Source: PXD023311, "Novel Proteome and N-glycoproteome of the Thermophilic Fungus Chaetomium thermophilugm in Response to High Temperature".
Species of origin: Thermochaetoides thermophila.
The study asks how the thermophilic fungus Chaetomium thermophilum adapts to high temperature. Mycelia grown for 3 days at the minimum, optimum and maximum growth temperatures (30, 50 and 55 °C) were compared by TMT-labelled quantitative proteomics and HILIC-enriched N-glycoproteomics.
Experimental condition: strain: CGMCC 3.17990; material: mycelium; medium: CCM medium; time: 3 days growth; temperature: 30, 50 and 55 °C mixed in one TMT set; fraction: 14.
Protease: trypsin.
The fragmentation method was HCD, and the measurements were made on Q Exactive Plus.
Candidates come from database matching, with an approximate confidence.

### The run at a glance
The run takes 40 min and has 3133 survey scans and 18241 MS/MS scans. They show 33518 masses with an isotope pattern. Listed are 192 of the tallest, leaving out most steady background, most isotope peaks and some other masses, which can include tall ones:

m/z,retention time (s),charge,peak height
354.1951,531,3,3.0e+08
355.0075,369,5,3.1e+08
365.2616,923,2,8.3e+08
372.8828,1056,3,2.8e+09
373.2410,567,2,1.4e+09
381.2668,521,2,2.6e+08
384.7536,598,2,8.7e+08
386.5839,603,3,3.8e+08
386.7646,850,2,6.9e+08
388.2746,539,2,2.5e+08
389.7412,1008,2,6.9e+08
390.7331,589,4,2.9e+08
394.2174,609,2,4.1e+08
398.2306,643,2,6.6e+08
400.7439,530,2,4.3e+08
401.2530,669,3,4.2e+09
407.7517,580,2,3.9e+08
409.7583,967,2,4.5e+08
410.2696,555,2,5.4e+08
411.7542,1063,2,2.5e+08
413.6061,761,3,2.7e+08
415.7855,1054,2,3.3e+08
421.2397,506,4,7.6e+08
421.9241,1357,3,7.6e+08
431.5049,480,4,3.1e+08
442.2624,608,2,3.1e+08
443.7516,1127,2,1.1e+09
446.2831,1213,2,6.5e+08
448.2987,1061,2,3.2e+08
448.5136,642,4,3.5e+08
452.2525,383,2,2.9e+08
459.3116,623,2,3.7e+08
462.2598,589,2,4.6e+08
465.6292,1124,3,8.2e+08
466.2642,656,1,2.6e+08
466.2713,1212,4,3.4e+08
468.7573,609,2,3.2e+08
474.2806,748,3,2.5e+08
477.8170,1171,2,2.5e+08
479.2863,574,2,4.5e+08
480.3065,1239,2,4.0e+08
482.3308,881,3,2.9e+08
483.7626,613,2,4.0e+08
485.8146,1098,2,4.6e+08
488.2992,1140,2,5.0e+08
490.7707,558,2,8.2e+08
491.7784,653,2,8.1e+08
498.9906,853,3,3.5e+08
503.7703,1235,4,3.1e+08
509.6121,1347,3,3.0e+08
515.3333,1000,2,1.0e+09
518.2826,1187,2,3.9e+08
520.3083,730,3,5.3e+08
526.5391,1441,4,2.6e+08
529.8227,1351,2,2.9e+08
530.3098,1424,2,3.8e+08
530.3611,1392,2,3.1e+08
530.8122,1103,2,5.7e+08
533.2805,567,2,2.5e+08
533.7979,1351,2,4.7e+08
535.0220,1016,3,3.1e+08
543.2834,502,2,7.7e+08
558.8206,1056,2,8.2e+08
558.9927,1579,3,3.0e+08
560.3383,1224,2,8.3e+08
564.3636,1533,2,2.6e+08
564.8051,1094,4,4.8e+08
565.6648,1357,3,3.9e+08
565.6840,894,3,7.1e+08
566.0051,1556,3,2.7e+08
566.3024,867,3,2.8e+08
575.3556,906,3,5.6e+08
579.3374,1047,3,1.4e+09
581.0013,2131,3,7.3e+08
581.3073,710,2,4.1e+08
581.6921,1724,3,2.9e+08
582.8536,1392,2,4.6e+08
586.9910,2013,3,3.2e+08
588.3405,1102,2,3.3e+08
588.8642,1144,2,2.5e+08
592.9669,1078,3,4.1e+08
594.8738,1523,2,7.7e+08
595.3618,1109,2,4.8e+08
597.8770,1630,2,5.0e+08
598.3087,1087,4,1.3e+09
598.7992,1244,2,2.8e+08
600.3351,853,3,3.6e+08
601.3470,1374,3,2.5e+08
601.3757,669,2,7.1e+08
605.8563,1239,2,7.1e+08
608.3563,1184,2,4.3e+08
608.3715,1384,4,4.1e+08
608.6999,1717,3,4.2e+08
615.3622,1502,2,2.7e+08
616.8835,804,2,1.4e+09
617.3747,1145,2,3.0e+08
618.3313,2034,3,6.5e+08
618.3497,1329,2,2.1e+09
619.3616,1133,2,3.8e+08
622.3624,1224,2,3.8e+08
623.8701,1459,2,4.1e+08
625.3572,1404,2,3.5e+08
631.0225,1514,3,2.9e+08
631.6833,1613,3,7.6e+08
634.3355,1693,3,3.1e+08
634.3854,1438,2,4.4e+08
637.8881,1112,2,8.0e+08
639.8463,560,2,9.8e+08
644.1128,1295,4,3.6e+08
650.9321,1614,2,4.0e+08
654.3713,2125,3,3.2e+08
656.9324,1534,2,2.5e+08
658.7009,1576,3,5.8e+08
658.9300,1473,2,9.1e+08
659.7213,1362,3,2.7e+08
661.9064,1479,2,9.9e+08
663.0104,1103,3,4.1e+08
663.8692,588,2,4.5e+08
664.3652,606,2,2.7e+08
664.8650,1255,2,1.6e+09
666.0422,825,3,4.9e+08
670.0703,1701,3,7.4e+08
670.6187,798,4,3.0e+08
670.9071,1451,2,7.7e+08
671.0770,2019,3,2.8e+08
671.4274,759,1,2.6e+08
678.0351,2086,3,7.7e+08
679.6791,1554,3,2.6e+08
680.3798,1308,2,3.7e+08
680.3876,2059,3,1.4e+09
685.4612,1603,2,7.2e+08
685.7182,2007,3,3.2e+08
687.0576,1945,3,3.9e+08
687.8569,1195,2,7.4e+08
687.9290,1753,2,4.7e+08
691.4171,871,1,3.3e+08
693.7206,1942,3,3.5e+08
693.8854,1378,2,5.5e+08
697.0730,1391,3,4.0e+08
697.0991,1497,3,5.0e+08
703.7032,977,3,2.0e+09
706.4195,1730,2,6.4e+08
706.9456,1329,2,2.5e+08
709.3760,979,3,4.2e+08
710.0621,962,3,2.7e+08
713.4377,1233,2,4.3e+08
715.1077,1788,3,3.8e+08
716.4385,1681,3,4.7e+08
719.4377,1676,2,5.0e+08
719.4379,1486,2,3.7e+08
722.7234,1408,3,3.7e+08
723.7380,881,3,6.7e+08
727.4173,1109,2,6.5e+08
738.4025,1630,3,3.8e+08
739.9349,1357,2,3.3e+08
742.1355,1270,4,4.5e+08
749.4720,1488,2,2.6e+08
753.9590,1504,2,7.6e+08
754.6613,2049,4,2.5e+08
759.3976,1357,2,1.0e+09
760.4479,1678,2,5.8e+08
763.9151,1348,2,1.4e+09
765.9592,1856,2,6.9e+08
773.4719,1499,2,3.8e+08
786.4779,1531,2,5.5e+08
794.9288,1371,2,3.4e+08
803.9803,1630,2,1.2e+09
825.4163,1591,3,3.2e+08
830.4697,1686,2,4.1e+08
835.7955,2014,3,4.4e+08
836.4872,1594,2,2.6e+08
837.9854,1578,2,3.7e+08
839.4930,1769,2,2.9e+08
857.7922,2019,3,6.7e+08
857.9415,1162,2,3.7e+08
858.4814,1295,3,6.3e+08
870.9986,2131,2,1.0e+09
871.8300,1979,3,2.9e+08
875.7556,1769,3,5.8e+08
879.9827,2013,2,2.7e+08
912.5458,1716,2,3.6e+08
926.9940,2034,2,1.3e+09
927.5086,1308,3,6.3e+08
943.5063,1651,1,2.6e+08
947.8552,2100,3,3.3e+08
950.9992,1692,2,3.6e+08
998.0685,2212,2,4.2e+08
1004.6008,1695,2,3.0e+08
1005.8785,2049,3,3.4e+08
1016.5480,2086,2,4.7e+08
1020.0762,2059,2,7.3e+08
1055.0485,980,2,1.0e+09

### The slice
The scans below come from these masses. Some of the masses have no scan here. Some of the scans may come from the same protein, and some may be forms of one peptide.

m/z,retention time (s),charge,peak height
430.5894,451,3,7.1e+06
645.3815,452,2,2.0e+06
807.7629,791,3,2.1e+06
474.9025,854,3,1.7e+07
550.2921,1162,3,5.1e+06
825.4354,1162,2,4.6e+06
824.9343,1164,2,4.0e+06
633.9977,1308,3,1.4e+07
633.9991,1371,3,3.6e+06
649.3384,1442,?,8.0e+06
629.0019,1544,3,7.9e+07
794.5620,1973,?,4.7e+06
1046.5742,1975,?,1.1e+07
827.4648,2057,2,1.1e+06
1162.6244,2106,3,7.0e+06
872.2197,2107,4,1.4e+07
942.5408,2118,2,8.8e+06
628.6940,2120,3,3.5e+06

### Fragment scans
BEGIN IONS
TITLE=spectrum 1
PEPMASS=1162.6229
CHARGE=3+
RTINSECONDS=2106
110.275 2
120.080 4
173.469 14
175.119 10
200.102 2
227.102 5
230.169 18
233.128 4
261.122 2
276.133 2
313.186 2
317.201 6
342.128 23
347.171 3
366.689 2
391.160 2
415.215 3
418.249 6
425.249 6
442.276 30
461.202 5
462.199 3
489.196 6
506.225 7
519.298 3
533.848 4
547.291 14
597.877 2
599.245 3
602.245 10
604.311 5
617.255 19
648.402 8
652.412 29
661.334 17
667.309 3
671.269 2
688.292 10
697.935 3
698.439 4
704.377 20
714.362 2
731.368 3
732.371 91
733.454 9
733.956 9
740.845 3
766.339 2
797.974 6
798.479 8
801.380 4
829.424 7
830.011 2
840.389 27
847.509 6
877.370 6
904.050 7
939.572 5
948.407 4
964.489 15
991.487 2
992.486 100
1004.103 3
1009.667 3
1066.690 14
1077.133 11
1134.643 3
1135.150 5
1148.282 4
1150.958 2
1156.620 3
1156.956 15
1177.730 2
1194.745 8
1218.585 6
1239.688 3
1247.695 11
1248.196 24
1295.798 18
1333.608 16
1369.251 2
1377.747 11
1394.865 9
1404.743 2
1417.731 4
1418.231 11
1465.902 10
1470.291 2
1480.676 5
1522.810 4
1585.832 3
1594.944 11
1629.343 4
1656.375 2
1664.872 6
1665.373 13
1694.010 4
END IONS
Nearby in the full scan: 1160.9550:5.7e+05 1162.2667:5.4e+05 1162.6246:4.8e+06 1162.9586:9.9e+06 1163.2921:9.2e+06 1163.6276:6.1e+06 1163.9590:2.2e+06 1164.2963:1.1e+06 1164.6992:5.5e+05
Peak labels: 175.119 y1, 442.276 y4, 652.412 y6, 1009.667 y7, 1066.690 y8, 533.848 y8 2+, 1194.745 y9, 597.877 y9 2+, 1295.798 y10, 648.402 y10 2+, 1394.865 y11, 697.935 y11 2+, 1465.902 y12, 733.454 y12 2+, 1594.944 y13, 797.974 y13 2+, 1694.010 y14, 847.509 y14 2+, 904.050 y15 2+, 939.572 y16 2+, 1077.133 y18 2+, 1134.643 y19 2+, 1247.695 y21 2+, 1377.747 y23 2+, 1470.291 y26 2+, 317.201 b1, 418.249 b2, 547.291 b3, 604.311 b4, 661.334 b5, 732.371 b6, 829.424 b7, 992.486 b8, 1218.585 b10, 1333.608 b11, 1480.676 b12, 1417.731 b23 2+, 1522.810 b25 2+, 1656.375 b28 2+, 425.249 y4-NH3, 1177.730 y9-NH3, 714.362 b6-H2O, 519.298 a3, 704.377 a6, 964.489 a8, 1156.620 parent-H2O 3+, 1156.956 parent-NH3 3+, 200.102 internal QA, 227.102 internal PE, 233.128 internal PY-CO, 261.122 internal PY, 276.133 internal FQ, 313.186 internal QAL, 342.128 internal PED, 347.171 internal FQA, 391.160 internal DFQ, 462.199 internal DFQA, 489.196 internal PEDF, 602.245 internal PYPED, 617.255 internal PEDFQ, 688.292 internal PEDFQA, 120.080 immonium F, 230.169 intact tag, 698.439 y11 2+ isotope, 733.956 y12 2+ isotope, 798.479 y13 2+ isotope, 1135.150 y19 2+ isotope, 1248.196 y21 2+ isotope, 1418.231 b23 2+ isotope
Likeliest peptide: (+229.16)-STEGGAPYPEDFQALVEAVTQGK(+229.16)PIPGIR
Posterior probability: 99%
Other contenders: none

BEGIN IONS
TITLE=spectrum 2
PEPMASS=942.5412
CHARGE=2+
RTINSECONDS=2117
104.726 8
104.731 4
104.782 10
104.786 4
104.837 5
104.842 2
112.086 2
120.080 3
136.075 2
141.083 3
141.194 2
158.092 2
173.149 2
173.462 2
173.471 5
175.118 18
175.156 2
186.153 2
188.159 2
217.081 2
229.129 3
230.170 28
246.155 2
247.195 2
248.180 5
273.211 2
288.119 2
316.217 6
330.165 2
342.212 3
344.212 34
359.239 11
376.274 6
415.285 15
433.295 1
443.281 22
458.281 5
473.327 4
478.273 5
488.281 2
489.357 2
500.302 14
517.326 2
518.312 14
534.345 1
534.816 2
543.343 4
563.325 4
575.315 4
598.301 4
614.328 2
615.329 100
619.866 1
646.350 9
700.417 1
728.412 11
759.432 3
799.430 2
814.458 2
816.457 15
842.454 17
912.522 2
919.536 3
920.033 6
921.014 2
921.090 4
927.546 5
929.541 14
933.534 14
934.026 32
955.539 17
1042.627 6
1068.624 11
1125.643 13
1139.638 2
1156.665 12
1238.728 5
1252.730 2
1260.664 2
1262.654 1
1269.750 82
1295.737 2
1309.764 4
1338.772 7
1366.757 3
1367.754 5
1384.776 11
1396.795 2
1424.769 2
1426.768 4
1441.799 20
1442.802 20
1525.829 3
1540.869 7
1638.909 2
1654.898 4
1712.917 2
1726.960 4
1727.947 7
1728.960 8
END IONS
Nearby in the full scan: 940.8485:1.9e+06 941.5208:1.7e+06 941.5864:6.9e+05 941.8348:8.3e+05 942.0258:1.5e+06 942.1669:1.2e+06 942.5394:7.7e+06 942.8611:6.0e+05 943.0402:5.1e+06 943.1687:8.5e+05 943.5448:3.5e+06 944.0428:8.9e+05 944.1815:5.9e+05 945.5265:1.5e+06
Peak labels: 175.118 y1, 246.155 y2, 359.239 y3, 488.281 y4, 575.315 y5, 646.350 y6, 759.432 y7, 816.457 y8, 929.541 y9, 1042.627 y10, 1156.665 y11, 1269.750 y12, 1384.776 y13, 1441.799 y14, 1540.869 y15, 344.212 b1, 443.281 b2, 500.302 b3, 615.329 b4, 728.412 b5, 842.454 b6, 955.539 b7, 1068.624 b8, 1125.643 b9, 1238.728 b10, 1309.764 b11, 1396.795 b12, 1525.829 b13, 1638.909 b14, 158.092 y1-NH3, 229.129 y2-NH3, 342.212 y3-NH3, 799.430 y8-NH3, 1139.638 y11-NH3, 1252.730 y12-NH3, 1366.757 y13-H2O, 1367.754 y13-NH3, 1424.769 y14-NH3, 598.301 b4-NH3, 316.217 a1, 415.285 a2, 700.417 a5, 814.458 a6, 927.546 a7, 933.534 parent-H2O 2+, 934.026 parent-NH3 2+, 217.081 internal SE, 288.119 internal ASE, 330.165 internal SEL, 112.086 immonium R-NH3, 230.170 intact tag, 1442.802 y14 isotope
Likeliest peptide: (+229.16)-NVGN(+0.98)LNILGIASELAR
Posterior probability: 99%
Other contenders: none

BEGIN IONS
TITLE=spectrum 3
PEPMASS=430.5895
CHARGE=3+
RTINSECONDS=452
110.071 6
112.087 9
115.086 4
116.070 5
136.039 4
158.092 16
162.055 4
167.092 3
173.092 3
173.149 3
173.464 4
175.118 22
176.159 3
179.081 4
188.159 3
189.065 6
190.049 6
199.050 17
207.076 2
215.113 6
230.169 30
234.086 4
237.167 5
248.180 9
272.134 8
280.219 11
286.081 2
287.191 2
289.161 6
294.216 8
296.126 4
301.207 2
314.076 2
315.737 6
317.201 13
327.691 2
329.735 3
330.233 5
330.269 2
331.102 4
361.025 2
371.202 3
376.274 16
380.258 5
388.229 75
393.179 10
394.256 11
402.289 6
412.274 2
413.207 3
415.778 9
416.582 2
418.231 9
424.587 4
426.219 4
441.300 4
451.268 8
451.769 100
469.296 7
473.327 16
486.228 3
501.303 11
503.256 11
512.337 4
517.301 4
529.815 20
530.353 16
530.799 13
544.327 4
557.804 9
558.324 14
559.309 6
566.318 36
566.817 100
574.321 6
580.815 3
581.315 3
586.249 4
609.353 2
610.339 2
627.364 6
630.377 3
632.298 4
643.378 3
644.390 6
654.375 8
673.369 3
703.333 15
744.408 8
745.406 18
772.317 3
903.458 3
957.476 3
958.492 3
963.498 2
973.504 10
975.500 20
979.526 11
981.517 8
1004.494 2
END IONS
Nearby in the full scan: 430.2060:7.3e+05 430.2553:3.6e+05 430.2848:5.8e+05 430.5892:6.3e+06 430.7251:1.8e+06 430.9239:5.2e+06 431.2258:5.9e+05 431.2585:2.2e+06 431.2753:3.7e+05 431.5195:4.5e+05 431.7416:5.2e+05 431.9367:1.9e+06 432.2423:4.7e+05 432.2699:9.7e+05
Peak labels: 175.118 y1, 289.161 y3, 388.229 y4, 503.256 y5, 632.298 y6, 703.333 y7, 294.216 b1 2+, 329.735 b2 2+, 394.256 b3 2+, 451.769 b4 2+, 501.303 b5 2+, 529.815 b6 2+, 558.324 b7 2+, 158.092 y1-NH3, 215.113 y2-NH3, 272.134 y3-NH3, 371.202 y4-NH3, 486.228 y5-NH3, 424.587 parent-H2O 3+, 112.087 immonium R-NH3, 230.169 intact tag
Likeliest peptide: (+229.16)-K(+229.16)AEDVGGR
Posterior probability: 99%
Other contenders: none

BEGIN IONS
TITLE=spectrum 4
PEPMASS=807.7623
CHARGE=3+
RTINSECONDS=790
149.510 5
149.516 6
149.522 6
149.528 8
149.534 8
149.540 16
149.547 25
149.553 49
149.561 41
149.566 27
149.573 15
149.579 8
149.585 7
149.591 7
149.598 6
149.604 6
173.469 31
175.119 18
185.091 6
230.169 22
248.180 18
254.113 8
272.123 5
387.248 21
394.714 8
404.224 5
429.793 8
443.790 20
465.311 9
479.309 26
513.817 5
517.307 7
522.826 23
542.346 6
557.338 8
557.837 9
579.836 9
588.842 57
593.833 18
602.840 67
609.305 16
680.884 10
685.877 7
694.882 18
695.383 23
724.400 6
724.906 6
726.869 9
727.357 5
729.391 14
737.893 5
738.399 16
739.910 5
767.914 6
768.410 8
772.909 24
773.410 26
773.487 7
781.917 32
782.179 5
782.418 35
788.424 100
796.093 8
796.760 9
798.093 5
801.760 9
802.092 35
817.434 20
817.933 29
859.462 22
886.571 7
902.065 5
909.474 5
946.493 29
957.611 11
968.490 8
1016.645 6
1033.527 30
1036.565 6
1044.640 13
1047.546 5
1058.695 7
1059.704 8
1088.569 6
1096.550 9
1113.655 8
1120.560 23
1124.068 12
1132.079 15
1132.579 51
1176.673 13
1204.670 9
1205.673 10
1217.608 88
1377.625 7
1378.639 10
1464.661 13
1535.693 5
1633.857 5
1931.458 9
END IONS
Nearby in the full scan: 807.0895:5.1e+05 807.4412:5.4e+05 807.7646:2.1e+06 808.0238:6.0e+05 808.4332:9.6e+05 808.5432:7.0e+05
Peak labels: 175.119 y1, 404.224 y4, 517.307 y5, 788.424 y8, 394.714 y8 2+, 859.462 y9, 946.493 y10, 1033.527 y11, 1120.560 y12, 1217.608 y13, 609.305 y13 2+, 1377.625 y14, 1464.661 y15, 1535.693 y16, 773.487 b3, 387.248 b3 2+, 886.571 b4, 443.790 b4 2+, 957.611 b5, 479.309 b5 2+, 1044.640 b6, 522.826 b6 2+, 1204.670 b7, 602.840 b7 2+, 694.882 b9 2+, 738.399 b10 2+, 781.917 b11 2+, 1633.857 b12, 817.434 b12 2+, 909.474 b14 2+, 1088.569 b18 2+, 513.817 b6-H2O 2+, 593.833 b7-H2O 2+, 685.877 b9-H2O 2+, 729.391 b10-H2O 2+, 772.909 b11-H2O 2+, 773.410 b11-NH3 2+, 1016.645 a6, 1176.673 a7, 801.760 parent-H2O 3+, 802.092 parent-NH3 3+, 185.091 internal PS, 254.113 internal PSS-H2O, 272.123 internal PSS, 230.169 intact tag, 695.383 b9 2+ isotope, 782.418 b11 2+ isotope, 817.933 b12 2+ isotope, 1205.673 b7 isotope, 1378.639 y14 isotope
Likeliest peptide: (+229.16)-GK(+229.16)ELASC(+57.02)PSSSAPSSISAAR
Posterior probability: 99%
Other contenders: none

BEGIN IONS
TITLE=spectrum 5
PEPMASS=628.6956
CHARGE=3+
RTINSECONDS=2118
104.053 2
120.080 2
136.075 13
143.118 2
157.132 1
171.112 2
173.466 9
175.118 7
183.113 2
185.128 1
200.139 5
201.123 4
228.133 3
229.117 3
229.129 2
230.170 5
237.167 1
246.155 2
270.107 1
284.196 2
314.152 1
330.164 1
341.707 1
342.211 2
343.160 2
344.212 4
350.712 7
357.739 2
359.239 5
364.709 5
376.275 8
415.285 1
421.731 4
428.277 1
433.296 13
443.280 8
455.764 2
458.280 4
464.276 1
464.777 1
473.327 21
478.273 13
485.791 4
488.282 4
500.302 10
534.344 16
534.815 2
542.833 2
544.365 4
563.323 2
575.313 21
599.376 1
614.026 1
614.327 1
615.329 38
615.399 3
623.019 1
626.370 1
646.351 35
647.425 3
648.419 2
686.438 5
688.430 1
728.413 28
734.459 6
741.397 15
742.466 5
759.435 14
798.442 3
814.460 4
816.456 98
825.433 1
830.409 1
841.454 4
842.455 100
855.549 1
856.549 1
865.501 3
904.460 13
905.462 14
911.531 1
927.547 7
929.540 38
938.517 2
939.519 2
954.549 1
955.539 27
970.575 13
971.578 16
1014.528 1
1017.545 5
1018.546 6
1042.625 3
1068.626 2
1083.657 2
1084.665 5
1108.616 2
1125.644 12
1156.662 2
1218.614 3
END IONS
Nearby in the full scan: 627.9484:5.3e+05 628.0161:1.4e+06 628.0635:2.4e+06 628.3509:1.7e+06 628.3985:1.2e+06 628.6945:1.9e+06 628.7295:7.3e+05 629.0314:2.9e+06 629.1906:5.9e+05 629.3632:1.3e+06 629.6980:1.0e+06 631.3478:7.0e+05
The same neutral mass as scan 2, at another charge and at about the same time. Shared peaks include that scan's y4, y5, y6, y7, y8, y9, y10 and y11.
Peak labels: 175.118 y1, 246.155 y2, 359.239 y3, 488.282 y4, 575.313 y5, 646.351 y6, 759.435 y7, 816.456 y8, 929.540 y9, 1042.625 y10, 1156.662 y11, 344.212 b1, 443.280 b2, 500.302 b3, 615.329 b4, 728.413 b5, 842.455 b6, 955.539 b7, 1068.626 b8, 1125.644 b9, 229.129 y2-NH3, 342.211 y3-NH3, 798.442 y8-H2O, 911.531 y9-H2O, 626.370 y12-H2O 2+, 825.433 b6-NH3, 938.517 b7-NH3, 1108.616 b9-NH3, 415.285 a2, 814.460 a6, 927.547 a7, 623.019 parent-NH3 3+, 143.118 internal LG-CO, 157.132 internal IA-CO, 171.112 internal LG, 185.128 internal IA, 200.139 internal LN-CO, 201.123 internal N(+0.98)L-CO, 228.133 internal LN, 229.117 internal N(+0.98)L, 284.196 internal ILG, 330.164 internal SEL, 343.160 internal N(+0.98)LN, 230.170 intact tag, 939.519 b7-NH3 isotope
Likeliest peptide: (+229.16)-NVGN(+0.98)LNILGIASELAR
Posterior probability: 99%
Other contenders: none

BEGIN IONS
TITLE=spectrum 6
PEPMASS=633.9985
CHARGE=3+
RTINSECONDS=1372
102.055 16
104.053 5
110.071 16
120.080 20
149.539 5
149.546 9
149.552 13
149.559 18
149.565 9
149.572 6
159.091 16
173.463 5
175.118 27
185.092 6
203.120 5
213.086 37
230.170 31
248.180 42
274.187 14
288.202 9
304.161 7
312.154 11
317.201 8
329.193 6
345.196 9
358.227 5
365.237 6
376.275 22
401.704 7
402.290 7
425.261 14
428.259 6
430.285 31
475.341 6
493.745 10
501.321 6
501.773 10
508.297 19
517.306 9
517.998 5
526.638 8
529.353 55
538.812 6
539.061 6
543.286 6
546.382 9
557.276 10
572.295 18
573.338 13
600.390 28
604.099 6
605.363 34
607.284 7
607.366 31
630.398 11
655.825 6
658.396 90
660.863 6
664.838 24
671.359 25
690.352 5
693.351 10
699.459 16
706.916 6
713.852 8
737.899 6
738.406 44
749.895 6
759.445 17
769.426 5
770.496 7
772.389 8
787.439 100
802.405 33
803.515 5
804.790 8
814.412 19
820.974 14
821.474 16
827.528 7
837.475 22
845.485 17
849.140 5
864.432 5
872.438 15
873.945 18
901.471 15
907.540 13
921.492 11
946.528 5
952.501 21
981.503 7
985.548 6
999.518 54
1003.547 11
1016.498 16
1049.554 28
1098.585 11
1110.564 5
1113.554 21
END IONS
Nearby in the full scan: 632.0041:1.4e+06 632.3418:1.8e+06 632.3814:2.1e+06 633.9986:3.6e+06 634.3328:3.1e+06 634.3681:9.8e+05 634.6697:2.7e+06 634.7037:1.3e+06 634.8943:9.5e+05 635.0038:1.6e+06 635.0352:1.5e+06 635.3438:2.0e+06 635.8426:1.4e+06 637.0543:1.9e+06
Peak labels: 175.118 y1, 288.202 y2, 425.261 y3, 572.295 y4, 671.359 y5, 802.405 y6, 401.704 y6 2+, 901.471 y7, 1016.498 y8, 1113.554 y9, 557.276 y9 2+, 317.201 b1, 430.285 b2, 529.353 b3, 658.396 b4, 787.439 b5, 999.518 b7, 1098.585 b8, 508.297 y4-CH4SO, 607.366 y5-CH4SO, 738.406 y6-CH4SO, 837.475 y7-CH4SO, 952.501 y8-CH4SO, 1049.554 y9-CH4SO, 769.426 b5-H2O, 981.503 b7-H2O, 402.290 a2, 630.398 a4, 759.445 a5, 312.154 internal PDV, 102.055 immonium E, 104.053 immonium M, 110.071 immonium H, 230.170 intact tag
Likeliest peptide: (+229.16)-SIVEEPDVMVM(+15.99)HLR
Posterior probability: 99%
Other contenders: none

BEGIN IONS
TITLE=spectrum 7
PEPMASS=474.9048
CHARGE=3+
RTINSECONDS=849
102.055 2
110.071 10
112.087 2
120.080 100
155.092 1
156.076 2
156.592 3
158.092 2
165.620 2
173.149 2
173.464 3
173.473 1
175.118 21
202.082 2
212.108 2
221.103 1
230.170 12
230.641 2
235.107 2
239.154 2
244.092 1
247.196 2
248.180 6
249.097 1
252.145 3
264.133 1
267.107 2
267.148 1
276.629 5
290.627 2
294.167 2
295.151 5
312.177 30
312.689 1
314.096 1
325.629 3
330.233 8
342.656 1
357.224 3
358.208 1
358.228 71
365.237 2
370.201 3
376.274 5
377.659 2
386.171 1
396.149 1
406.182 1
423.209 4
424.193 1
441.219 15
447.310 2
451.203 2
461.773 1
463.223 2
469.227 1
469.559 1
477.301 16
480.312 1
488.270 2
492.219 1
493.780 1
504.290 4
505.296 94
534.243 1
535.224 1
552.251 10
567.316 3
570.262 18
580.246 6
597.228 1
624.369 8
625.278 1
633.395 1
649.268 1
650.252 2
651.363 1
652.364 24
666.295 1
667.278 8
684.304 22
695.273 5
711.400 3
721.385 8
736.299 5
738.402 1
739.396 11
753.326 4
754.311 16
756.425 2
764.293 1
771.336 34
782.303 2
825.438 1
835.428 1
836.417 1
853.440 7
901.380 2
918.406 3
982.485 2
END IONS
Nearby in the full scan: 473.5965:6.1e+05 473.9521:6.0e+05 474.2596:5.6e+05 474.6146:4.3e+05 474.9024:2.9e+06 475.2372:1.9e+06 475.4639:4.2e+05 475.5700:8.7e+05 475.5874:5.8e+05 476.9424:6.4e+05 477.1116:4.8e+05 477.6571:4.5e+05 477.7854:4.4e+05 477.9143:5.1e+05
Peak labels: 175.118 y1, 312.177 y2, 156.592 y2 2+, 441.219 y3, 570.262 y4, 684.304 y5, 342.656 y5 2+, 771.336 y6, 386.171 y6 2+, 918.406 y7, 358.228 b1, 505.296 b2, 652.364 b3, 739.396 b4, 853.440 b5, 982.485 b6, 158.092 y1-NH3, 294.167 y2-H2O, 295.151 y2-NH3, 423.209 y3-H2O, 424.193 y3-NH3, 212.108 y3-H2O 2+, 552.251 y4-H2O, 276.629 y4-H2O 2+, 666.295 y5-H2O, 667.278 y5-NH3, 753.326 y6-H2O, 754.311 y6-NH3, 377.659 y6-NH3 2+, 901.380 y7-NH3, 488.270 b2-NH3, 721.385 b4-H2O, 835.428 b5-H2O, 836.417 b5-NH3, 330.233 a1, 477.301 a2, 624.369 a3, 711.400 a4, 469.227 parent-NH3 3+, 202.082 internal SN, 235.107 internal FS, 244.092 internal NE, 249.097 internal EH-H2O, 267.107 internal EH, 396.149 internal EEH, 102.055 immonium E, 110.071 immonium H, 112.087 immonium R-NH3, 120.080 immonium F, 230.170 intact tag, 469.559 parent-NH3 3+ isotope
Likeliest peptide: (+229.16)-QFFSNEEHR
Posterior probability: 99%
Other contenders: none

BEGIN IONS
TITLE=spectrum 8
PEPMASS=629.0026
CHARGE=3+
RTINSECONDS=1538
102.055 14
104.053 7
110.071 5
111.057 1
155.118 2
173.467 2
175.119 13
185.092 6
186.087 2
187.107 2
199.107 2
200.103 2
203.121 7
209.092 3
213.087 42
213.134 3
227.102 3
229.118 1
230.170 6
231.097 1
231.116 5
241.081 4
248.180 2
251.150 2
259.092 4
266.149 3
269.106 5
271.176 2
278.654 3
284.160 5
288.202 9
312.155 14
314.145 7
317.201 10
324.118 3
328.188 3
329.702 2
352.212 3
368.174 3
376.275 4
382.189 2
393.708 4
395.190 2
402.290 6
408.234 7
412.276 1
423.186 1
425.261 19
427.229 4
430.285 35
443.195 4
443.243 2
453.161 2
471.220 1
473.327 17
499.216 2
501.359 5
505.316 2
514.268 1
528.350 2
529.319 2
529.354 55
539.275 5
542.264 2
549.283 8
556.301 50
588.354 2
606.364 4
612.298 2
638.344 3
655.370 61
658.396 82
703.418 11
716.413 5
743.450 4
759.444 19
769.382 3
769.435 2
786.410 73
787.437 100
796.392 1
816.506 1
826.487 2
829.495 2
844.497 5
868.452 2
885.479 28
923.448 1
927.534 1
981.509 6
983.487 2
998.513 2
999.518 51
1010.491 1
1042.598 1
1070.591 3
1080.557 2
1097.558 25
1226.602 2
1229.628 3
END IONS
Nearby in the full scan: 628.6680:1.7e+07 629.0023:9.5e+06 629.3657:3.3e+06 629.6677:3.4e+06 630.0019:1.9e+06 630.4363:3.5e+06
Peak labels: 175.119 y1, 288.202 y2, 425.261 y3, 213.134 y3 2+, 556.301 y4, 278.654 y4 2+, 655.370 y5, 328.188 y5 2+, 786.410 y6, 393.708 y6 2+, 885.479 y7, 443.243 y7 2+, 1097.558 y9, 549.283 y9 2+, 1226.602 y10, 317.201 b1, 430.285 b2, 529.354 b3, 658.396 b4, 787.437 b5, 999.518 b7, 1229.628 b9, 271.176 y2-NH3, 408.234 y3-NH3, 539.275 y4-NH3, 638.344 y5-NH3, 769.382 y6-NH3, 868.452 y7-NH3, 983.487 y8-NH3, 412.276 b2-H2O, 769.435 b5-H2O, 981.509 b7-H2O, 402.290 a2, 501.359 a3, 759.444 a5, 185.092 internal PD-CO, 199.107 internal EP-CO, 203.121 internal VM-CO, 209.092 internal EP-H2O, 213.087 internal PD, 227.102 internal EP, 229.118 internal VE, 231.097 internal EE-CO, 231.116 internal VM, 241.081 internal EE-H2O, 251.150 internal HL, 259.092 internal EE, 269.106 internal MH, 312.155 internal PDV, 368.174 internal VMH, 382.189 internal MHL, 443.195 internal PDVM, 499.216 internal MVMH, 542.264 internal PDVMV, 102.055 immonium E, 104.053 immonium M, 110.071 immonium H, 230.170 intact tag
Likeliest peptide: (+229.16)-SIVEEPDVMVMHLR with an M+1 precursor
Posterior probability: 99%
Other contenders: none

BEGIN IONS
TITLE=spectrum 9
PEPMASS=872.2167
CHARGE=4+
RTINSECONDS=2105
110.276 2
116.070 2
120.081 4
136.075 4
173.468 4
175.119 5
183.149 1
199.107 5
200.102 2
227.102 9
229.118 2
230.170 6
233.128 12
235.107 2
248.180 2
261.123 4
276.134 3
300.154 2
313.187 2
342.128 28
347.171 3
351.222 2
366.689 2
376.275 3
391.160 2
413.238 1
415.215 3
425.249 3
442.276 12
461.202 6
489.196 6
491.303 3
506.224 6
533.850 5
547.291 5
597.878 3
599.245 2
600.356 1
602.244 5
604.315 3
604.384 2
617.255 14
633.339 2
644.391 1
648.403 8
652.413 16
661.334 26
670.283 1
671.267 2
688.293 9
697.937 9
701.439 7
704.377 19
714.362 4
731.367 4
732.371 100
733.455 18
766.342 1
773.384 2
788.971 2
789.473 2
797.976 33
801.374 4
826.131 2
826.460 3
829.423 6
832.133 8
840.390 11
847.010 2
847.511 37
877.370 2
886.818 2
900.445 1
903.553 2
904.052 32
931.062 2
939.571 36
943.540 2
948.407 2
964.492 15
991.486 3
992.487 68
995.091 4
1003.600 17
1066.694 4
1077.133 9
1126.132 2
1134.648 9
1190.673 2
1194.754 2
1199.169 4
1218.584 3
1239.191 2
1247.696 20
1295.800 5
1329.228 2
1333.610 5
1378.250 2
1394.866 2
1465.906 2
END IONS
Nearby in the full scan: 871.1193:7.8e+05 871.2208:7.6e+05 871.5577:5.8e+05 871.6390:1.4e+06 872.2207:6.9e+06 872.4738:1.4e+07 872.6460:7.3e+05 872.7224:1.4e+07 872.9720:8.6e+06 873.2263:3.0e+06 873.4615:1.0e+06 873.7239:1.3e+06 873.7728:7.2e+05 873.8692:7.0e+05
The same neutral mass as scan 1, in a different charge state and at about the same time. The peaks in common include scan 1's y12 2+, y13 2+, y14 2+, y15 2+, y16 2+, y18 2+, y19 2+ and y21 2+.
Peak labels: 175.119 y1, 442.276 y4, 652.413 y6, 1066.694 y8, 533.850 y8 2+, 1194.754 y9, 597.878 y9 2+, 1295.800 y10, 648.403 y10 2+, 1394.866 y11, 697.937 y11 2+, 1465.906 y12, 733.455 y12 2+, 797.976 y13 2+, 847.511 y14 2+, 904.052 y15 2+, 939.571 y16 2+, 1003.600 y17 2+, 1077.133 y18 2+, 1134.648 y19 2+, 1199.169 y20 2+, 1247.696 y21 2+, 832.133 y21 3+, 1329.228 y22 2+, 547.291 b3, 604.315 b4, 661.334 b5, 732.371 b6, 829.423 b7, 992.487 b8, 1218.584 b10, 1333.610 b11, 425.249 y4-NH3, 788.971 y13-H2O 2+, 931.062 y16-NH3 2+, 995.091 y17-NH3 2+, 1126.132 y19-NH3 2+, 1239.191 y21-NH3 2+, 714.362 b6-H2O, 633.339 a5, 704.377 a6, 964.492 a8, 199.107 internal PE-CO, 200.102 internal QA, 227.102 internal PE, 229.118 internal VE, 233.128 internal PY-CO, 261.123 internal PY, 276.134 internal FQ, 300.154 internal VEA, 313.187 internal QAL, 342.128 internal PED, 347.171 internal FQA, 391.160 internal DFQ, 413.238 internal ALVE, 489.196 internal PEDF, 602.244 internal PYPED, 617.255 internal PEDFQ, 644.391 internal TQGK(+229.16), 688.293 internal PEDFQA, 120.081 immonium F, 136.075 immonium Y, 230.170 intact tag, 789.473 y13-H2O 2+ isotope
Likeliest peptide: (+229.16)-STEGGAPYPEDFQALVEAVTQGK(+229.16)PIPGIR
Posterior probability: 99%
Other contenders: none

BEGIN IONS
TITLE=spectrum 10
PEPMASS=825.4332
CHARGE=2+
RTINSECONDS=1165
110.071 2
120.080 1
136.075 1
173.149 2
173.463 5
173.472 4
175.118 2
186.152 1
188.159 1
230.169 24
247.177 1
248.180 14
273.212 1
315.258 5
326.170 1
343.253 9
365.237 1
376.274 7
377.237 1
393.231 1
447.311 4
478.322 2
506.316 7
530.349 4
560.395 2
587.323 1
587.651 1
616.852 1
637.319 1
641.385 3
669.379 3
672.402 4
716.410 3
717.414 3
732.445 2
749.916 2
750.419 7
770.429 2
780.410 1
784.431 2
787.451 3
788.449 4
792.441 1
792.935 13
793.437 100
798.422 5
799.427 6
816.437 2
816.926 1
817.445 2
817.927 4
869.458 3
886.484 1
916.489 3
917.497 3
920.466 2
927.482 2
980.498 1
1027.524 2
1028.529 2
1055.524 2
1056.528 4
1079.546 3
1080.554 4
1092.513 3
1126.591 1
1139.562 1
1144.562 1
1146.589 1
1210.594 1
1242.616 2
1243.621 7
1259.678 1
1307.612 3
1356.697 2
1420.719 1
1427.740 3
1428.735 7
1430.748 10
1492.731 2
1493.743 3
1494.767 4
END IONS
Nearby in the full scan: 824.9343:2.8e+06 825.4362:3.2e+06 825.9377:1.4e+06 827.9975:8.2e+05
Peak labels: 376.274 y1, 447.311 y2, 780.410 y5, 980.498 y7, 343.253 b1, 506.316 b2, 669.379 b3, 798.422 b4, 869.458 b5, 1055.524 b7, 530.349 y3-CH4SO, 716.410 y5-CH4SO, 787.451 y6-CH4SO, 916.489 y7-CH4SO, 1242.616 y9-CH4SO, 315.258 a1, 478.322 a2, 641.385 a3, 770.429 a4, 1027.524 a7, 792.935 parent-CH4SO 2+, 136.075 immonium Y, 230.169 intact tag, 717.414 y5-CH4SO isotope, 788.449 y6-CH4SO isotope, 793.437 parent-CH4SO 2+ isotope, 799.427 b4 isotope, 917.497 y7-CH4SO isotope, 1028.529 a7 isotope, 1056.528 b7 isotope, 1243.621 y9-CH4SO isotope
Likeliest peptide: (+229.16)-LYYEAGEM(+15.99)AK(+229.16) with an M+1 precursor
Posterior probability: 90%
Other contenders: none

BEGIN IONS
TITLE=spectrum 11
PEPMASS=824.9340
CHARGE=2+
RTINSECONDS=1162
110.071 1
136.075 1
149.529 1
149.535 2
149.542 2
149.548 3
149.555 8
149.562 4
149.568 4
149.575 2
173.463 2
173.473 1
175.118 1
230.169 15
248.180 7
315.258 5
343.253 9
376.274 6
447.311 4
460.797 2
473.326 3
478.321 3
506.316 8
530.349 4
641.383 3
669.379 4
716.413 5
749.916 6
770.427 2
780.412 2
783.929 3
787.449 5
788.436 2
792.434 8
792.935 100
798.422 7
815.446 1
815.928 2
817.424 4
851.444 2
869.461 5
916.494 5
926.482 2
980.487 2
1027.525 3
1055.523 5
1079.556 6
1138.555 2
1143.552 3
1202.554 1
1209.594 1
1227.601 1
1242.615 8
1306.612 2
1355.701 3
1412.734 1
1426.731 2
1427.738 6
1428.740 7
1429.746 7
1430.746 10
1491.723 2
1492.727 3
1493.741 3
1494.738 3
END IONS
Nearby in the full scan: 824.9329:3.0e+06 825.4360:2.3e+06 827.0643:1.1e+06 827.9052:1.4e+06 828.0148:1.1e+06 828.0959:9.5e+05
Peak labels: 376.274 y1, 447.311 y2, 780.412 y5, 851.444 y6, 980.487 y7, 1143.552 y8, 1306.612 y9, 343.253 b1, 506.316 b2, 669.379 b3, 798.422 b4, 869.461 b5, 926.482 b6, 1055.523 b7, 1202.554 b8, 530.349 y3-CH4SO, 716.413 y5-CH4SO, 787.449 y6-CH4SO, 916.494 y7-CH4SO, 1079.556 y8-CH4SO, 1242.615 y9-CH4SO, 1138.555 b8-CH4SO, 1209.594 b9-CH4SO, 315.258 a1, 478.321 a2, 641.383 a3, 770.427 a4, 1027.525 a7, 792.935 parent-CH4SO 2+, 815.928 parent-H2O 2+, 136.075 immonium Y, 230.169 intact tag
Likeliest peptide: (+229.16)-LYYEAGEM(+15.99)AK(+229.16)
Posterior probability: 99%
Other contenders: none

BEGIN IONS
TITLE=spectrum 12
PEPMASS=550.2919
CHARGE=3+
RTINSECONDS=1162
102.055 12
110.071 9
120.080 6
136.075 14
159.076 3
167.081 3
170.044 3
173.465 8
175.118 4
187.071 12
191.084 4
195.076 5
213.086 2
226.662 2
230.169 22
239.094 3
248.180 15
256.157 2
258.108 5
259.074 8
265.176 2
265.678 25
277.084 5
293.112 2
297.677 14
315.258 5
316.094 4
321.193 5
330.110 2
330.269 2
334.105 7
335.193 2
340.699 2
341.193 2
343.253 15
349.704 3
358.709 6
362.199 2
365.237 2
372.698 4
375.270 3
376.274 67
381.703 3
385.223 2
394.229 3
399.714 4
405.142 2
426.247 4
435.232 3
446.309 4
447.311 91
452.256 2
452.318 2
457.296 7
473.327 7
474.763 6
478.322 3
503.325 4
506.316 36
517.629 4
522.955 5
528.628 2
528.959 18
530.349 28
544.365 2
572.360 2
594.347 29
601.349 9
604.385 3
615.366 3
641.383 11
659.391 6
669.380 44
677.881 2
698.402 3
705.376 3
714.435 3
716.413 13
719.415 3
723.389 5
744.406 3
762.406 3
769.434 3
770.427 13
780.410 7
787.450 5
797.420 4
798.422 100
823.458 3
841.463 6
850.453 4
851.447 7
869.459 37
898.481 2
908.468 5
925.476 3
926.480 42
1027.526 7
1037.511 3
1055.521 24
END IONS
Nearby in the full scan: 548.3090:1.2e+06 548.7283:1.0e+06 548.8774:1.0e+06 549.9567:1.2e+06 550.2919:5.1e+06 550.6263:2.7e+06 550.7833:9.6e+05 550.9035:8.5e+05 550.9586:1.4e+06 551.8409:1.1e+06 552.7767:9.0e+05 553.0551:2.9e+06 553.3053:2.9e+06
The same neutral mass as scan 11, at another charge and at about the same time. Recurring here: that scan's b4, b5, b6, b7, y1, y2, y5 and y6.
Peak labels: 376.274 y1, 447.311 y2, 594.347 y3, 297.677 y3 2+, 723.389 y4, 362.199 y4 2+, 780.410 y5, 851.447 y6, 343.253 b1, 506.316 b2, 669.380 b3, 798.422 b4, 869.459 b5, 926.480 b6, 1055.521 b7, 530.349 y3-CH4SO, 265.678 y3-CH4SO 2+, 659.391 y4-CH4SO, 705.376 y4-H2O, 716.413 y5-CH4SO, 762.406 y5-H2O, 381.703 y5-H2O 2+, 787.450 y6-CH4SO, 908.468 b6-H2O, 1037.511 b7-H2O, 315.258 a1, 478.322 a2, 641.383 a3, 770.427 a4, 841.463 a5, 898.481 a6, 1027.526 a7, 528.959 parent-CH4SO 3+, 159.076 internal GE-CO, 187.071 internal GE, 258.108 internal EAG, 259.074 internal EM(+15.99)-H2O, 277.084 internal EM(+15.99), 293.112 internal YE, 316.094 internal GEM(+15.99)-H2O, 334.105 internal GEM(+15.99), 405.142 internal AGEM(+15.99), 102.055 immonium E, 136.075 immonium Y, 230.169 intact tag
Likeliest peptide: (+229.16)-LYYEAGEM(+15.99)AK(+229.16)
Posterior probability: 99%
Other contenders: none

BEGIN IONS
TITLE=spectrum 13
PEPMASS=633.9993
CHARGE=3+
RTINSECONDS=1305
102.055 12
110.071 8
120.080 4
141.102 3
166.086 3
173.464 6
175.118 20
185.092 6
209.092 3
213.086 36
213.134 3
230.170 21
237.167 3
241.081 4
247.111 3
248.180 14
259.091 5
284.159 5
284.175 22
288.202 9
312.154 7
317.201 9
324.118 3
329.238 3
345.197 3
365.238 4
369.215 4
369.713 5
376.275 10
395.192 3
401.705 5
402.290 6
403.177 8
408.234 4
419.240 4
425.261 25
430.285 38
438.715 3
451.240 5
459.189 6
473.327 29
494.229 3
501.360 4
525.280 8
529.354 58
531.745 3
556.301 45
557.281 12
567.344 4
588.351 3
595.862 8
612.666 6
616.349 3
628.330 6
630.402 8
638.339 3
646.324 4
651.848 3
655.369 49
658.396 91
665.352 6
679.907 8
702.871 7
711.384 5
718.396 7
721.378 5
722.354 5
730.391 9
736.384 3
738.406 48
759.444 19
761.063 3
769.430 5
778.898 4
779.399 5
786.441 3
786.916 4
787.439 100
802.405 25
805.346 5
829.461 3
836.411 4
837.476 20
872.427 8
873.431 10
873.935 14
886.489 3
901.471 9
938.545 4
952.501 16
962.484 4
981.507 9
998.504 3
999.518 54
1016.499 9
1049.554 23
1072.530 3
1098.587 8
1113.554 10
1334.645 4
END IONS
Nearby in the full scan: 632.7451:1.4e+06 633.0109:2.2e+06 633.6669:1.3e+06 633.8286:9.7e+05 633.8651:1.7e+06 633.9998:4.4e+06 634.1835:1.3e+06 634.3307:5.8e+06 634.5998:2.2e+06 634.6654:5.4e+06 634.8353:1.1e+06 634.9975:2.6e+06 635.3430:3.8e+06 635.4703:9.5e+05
The same precursor as scan 6. A modification may sit on another residue here, which would move the fragments between the two sites. Shared peaks include scan 6's y2, y3, y6, y6 2+, y7, y8, y9 and y9 2+.
Peak labels: 175.118 y1, 288.202 y2, 425.261 y3, 213.134 y3 2+, 556.301 y4, 655.369 y5, 802.405 y6, 401.705 y6 2+, 901.471 y7, 451.240 y7 2+, 1016.499 y8, 1113.554 y9, 557.281 y9 2+, 317.201 b1, 430.285 b2, 529.354 b3, 658.396 b4, 787.439 b5, 999.518 b7, 1098.587 b8, 408.234 y3-NH3, 638.339 y5-NH3, 738.406 y6-CH4SO, 837.476 y7-CH4SO, 419.240 y7-CH4SO 2+, 952.501 y8-CH4SO, 1049.554 y9-CH4SO, 525.280 y9-CH4SO 2+, 769.430 b5-H2O, 981.507 b7-H2O, 402.290 a2, 501.360 a3, 630.402 a4, 759.444 a5, 612.666 parent-CH4SO 3+, 628.330 parent-NH3 3+, 185.092 internal PD-CO, 213.086 internal PD, 241.081 internal EE-H2O, 247.111 internal VM(+15.99), 259.091 internal EE, 312.154 internal PDV, 459.189 internal PDVM(+15.99), 102.055 immonium E, 110.071 immonium H, 230.170 intact tag
Likeliest peptide: (+229.16)-SIVEEPDVM(+15.99)VMHLR
Posterior probability: 99%
Other contenders: none

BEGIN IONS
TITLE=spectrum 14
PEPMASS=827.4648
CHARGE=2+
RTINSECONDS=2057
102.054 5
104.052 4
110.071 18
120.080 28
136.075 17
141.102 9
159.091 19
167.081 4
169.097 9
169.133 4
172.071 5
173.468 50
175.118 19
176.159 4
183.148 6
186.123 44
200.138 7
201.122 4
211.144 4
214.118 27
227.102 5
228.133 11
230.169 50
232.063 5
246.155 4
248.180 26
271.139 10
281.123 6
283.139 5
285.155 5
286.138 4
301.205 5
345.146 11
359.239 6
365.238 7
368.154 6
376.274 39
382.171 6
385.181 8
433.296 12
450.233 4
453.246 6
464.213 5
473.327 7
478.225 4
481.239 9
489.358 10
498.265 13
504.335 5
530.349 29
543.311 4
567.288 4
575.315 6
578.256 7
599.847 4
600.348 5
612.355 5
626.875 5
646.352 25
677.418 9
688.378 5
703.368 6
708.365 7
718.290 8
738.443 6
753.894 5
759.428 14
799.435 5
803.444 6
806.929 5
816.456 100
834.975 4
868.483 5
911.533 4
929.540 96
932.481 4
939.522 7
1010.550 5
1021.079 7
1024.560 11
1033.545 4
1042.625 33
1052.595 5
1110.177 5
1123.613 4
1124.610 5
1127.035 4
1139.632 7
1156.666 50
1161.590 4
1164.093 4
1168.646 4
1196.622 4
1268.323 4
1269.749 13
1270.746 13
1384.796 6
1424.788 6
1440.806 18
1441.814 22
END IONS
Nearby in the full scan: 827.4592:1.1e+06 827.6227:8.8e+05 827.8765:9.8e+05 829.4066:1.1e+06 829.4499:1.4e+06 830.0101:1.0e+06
Compared with scan 5, this peptide measures about 230.15 Da lighter. Recurring here: scan 5's y3, y5, y6, y7, y8, y9, y10 and y11. Shifted by that mass: that scan's b4 to 385.181, b5 to 498.265.
Peak labels: 175.118 y1, 246.155 y2, 359.239 y3, 575.315 y5, 646.352 y6, 759.428 y7, 816.456 y8, 929.540 y9, 1042.625 y10, 1156.666 y11, 1269.749 y12, 1440.806 y14, 214.118 b2, 271.139 b3, 385.181 b4, 498.265 b5, 799.435 y8-NH3, 911.533 y9-H2O, 1139.632 y11-NH3, 368.154 b4-NH3, 481.239 b5-NH3, 708.365 b7-NH3, 186.123 a2, 172.071 internal GN, 200.138 internal NL-CO, 228.133 internal NL, 285.155 internal GNL, 102.054 immonium E, 1270.746 y12 isotope, 1441.814 y14 isotope
Likeliest peptide: NVGNLNILGIASELAR
Posterior probability: 99%
Other contenders: none

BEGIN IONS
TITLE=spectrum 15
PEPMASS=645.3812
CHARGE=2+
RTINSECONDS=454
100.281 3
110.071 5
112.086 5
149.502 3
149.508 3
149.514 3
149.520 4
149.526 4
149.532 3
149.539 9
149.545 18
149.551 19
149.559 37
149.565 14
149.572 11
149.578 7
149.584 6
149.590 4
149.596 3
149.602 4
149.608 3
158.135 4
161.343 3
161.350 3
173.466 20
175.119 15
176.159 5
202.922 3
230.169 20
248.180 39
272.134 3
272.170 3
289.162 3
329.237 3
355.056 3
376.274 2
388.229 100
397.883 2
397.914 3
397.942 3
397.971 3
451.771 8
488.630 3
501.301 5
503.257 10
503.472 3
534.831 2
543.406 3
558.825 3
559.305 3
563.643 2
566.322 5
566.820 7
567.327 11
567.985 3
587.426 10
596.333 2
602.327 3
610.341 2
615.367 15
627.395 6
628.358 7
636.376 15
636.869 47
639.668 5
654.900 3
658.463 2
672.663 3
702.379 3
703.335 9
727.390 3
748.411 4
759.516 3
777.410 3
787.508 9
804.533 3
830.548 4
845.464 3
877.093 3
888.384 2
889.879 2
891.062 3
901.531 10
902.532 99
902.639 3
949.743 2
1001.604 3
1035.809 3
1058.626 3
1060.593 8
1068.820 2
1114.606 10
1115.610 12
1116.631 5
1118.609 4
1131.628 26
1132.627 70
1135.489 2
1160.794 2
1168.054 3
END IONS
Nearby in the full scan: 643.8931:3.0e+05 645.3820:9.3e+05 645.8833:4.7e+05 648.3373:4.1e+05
The same neutral mass as scan 3, in a different charge state and at about the same time. Shared peaks include that scan's b4 2+, b5 2+, y1, y3, y4, y5 and y7.
Peak labels: 175.119 y1, 289.162 y3, 388.229 y4, 503.257 y5, 703.335 y7, 587.426 b1, 658.463 b2, 787.508 b3, 902.532 b4, 451.771 b4 2+, 1001.604 b5, 501.301 b5 2+, 1058.626 b6, 272.134 y3-NH3, 759.516 a3, 636.376 parent-H2O 2+, 636.869 parent-NH3 2+, 112.086 immonium R-NH3, 230.169 intact tag
Likeliest peptide: (+229.16)-K(+229.16)AEDVGGR
Posterior probability: 99%
Other contenders: none

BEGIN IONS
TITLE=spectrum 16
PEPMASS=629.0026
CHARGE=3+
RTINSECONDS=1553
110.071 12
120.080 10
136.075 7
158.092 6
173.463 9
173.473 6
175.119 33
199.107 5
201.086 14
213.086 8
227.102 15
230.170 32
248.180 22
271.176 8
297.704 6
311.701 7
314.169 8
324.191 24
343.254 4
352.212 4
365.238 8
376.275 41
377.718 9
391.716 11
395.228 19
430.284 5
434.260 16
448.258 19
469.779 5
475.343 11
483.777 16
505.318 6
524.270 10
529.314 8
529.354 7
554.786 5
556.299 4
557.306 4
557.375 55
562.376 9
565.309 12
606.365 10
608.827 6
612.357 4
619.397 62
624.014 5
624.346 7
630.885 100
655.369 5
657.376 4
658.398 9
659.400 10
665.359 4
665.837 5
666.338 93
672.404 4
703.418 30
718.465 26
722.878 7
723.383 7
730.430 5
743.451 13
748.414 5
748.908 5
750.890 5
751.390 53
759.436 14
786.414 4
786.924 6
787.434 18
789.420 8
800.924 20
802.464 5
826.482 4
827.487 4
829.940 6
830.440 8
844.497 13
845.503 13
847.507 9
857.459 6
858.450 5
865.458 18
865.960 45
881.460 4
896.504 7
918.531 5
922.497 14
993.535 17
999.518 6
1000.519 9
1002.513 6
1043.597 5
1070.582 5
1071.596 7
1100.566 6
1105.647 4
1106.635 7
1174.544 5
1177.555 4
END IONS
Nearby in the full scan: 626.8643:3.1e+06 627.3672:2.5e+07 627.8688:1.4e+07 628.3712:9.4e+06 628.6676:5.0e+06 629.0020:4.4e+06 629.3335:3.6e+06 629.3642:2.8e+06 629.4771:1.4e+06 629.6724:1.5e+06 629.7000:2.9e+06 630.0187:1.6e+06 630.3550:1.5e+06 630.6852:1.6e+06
Peak labels: 175.119 y1, 556.299 y4, 655.369 y5, 786.414 y6, 1000.519 y8, 430.284 b2, 529.354 b3, 658.398 b4, 787.434 b5, 999.518 b7, 158.092 y1-NH3, 271.176 y2-NH3, 110.071 immonium H, 230.170 intact tag, 557.306 y4 isotope, 659.400 b4 isotope
Likeliest peptide: (+229.16)-SIVEEPDVMVMHLR with an M+1 precursor
Posterior probability: 90%
Other contenders: none

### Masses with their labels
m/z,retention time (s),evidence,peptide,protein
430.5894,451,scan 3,(+229.16)-K(+229.16)AEDVGGR,Uncharacterized protein (G0RYA0)
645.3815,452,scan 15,(+229.16)-K(+229.16)AEDVGGR,Uncharacterized protein (G0RYA0)
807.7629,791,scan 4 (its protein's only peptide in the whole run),(+229.16)-GK(+229.16)ELASC(+57.02)PSSSAPSSISAAR,F-box domain-containing protein (G0S361) (rests on one peptide)
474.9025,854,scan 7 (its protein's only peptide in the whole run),(+229.16)-QFFSNEEHR,Mitochondrial import inner membrane translocase subunit (G0S506) (rests on one peptide)
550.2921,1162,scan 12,(+229.16)-LYYEAGEM(+15.99)AK(+229.16),Dihydrolipoamide acetyltransferase component of pyruvate dehydrogenase complex (G0S0D3)
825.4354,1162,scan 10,(+229.16)-LYYEAGEM(+15.99)AK(+229.16) with an M+1 precursor,Dihydrolipoamide acetyltransferase component of pyruvate dehydrogenase complex (G0S0D3)
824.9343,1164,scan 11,(+229.16)-LYYEAGEM(+15.99)AK(+229.16),Dihydrolipoamide acetyltransferase component of pyruvate dehydrogenase complex (G0S0D3)
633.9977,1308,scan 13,(+229.16)-SIVEEPDVM(+15.99)VMHLR,Dihydrolipoamide acetyltransferase component of pyruvate dehydrogenase complex (G0S0D3)
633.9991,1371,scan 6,(+229.16)-SIVEEPDVMVM(+15.99)HLR,Dihydrolipoamide acetyltransferase component of pyruvate dehydrogenase complex (G0S0D3)
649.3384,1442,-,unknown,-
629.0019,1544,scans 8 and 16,(+229.16)-SIVEEPDVMVMHLR with an M+1 precursor,Dihydrolipoamide acetyltransferase component of pyruvate dehydrogenase complex (G0S0D3)
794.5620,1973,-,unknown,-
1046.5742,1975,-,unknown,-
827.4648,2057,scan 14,NVGNLNILGIASELAR,Dihydrolipoamide acetyltransferase component of pyruvate dehydrogenase complex (G0S0D3)
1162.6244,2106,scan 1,(+229.16)-STEGGAPYPEDFQALVEAVTQGK(+229.16)PIPGIR,Uncharacterized protein (G0RYA0)
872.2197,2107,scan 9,(+229.16)-STEGGAPYPEDFQALVEAVTQGK(+229.16)PIPGIR,Uncharacterized protein (G0RYA0)
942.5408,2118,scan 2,(+229.16)-NVGN(+0.98)LNILGIASELAR,Dihydrolipoamide acetyltransferase component of pyruvate dehydrogenase complex (G0S0D3)
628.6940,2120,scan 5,(+229.16)-NVGN(+0.98)LNILGIASELAR,Dihydrolipoamide acetyltransferase component of pyruvate dehydrogenase complex (G0S0D3)

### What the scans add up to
- Scans 1, 3, 9 and 15: 2 peptides of Uncharacterized protein (CTHT_0005950, G0RYA0, Chaetomium thermophilum). These scans cover residues 153-189 of its 254 residues.
- Scans 2, 5, 6, 8, 10, 11, 12, 13, 14 and 16: 3 peptides of Dihydrolipoamide acetyltransferase component of pyruvate dehydrogenase complex (CTHT_0009610, G0S0D3, Chaetomium thermophilum). These scans cover residues 110-119, 387-402 and 499-512 of its 512 residues.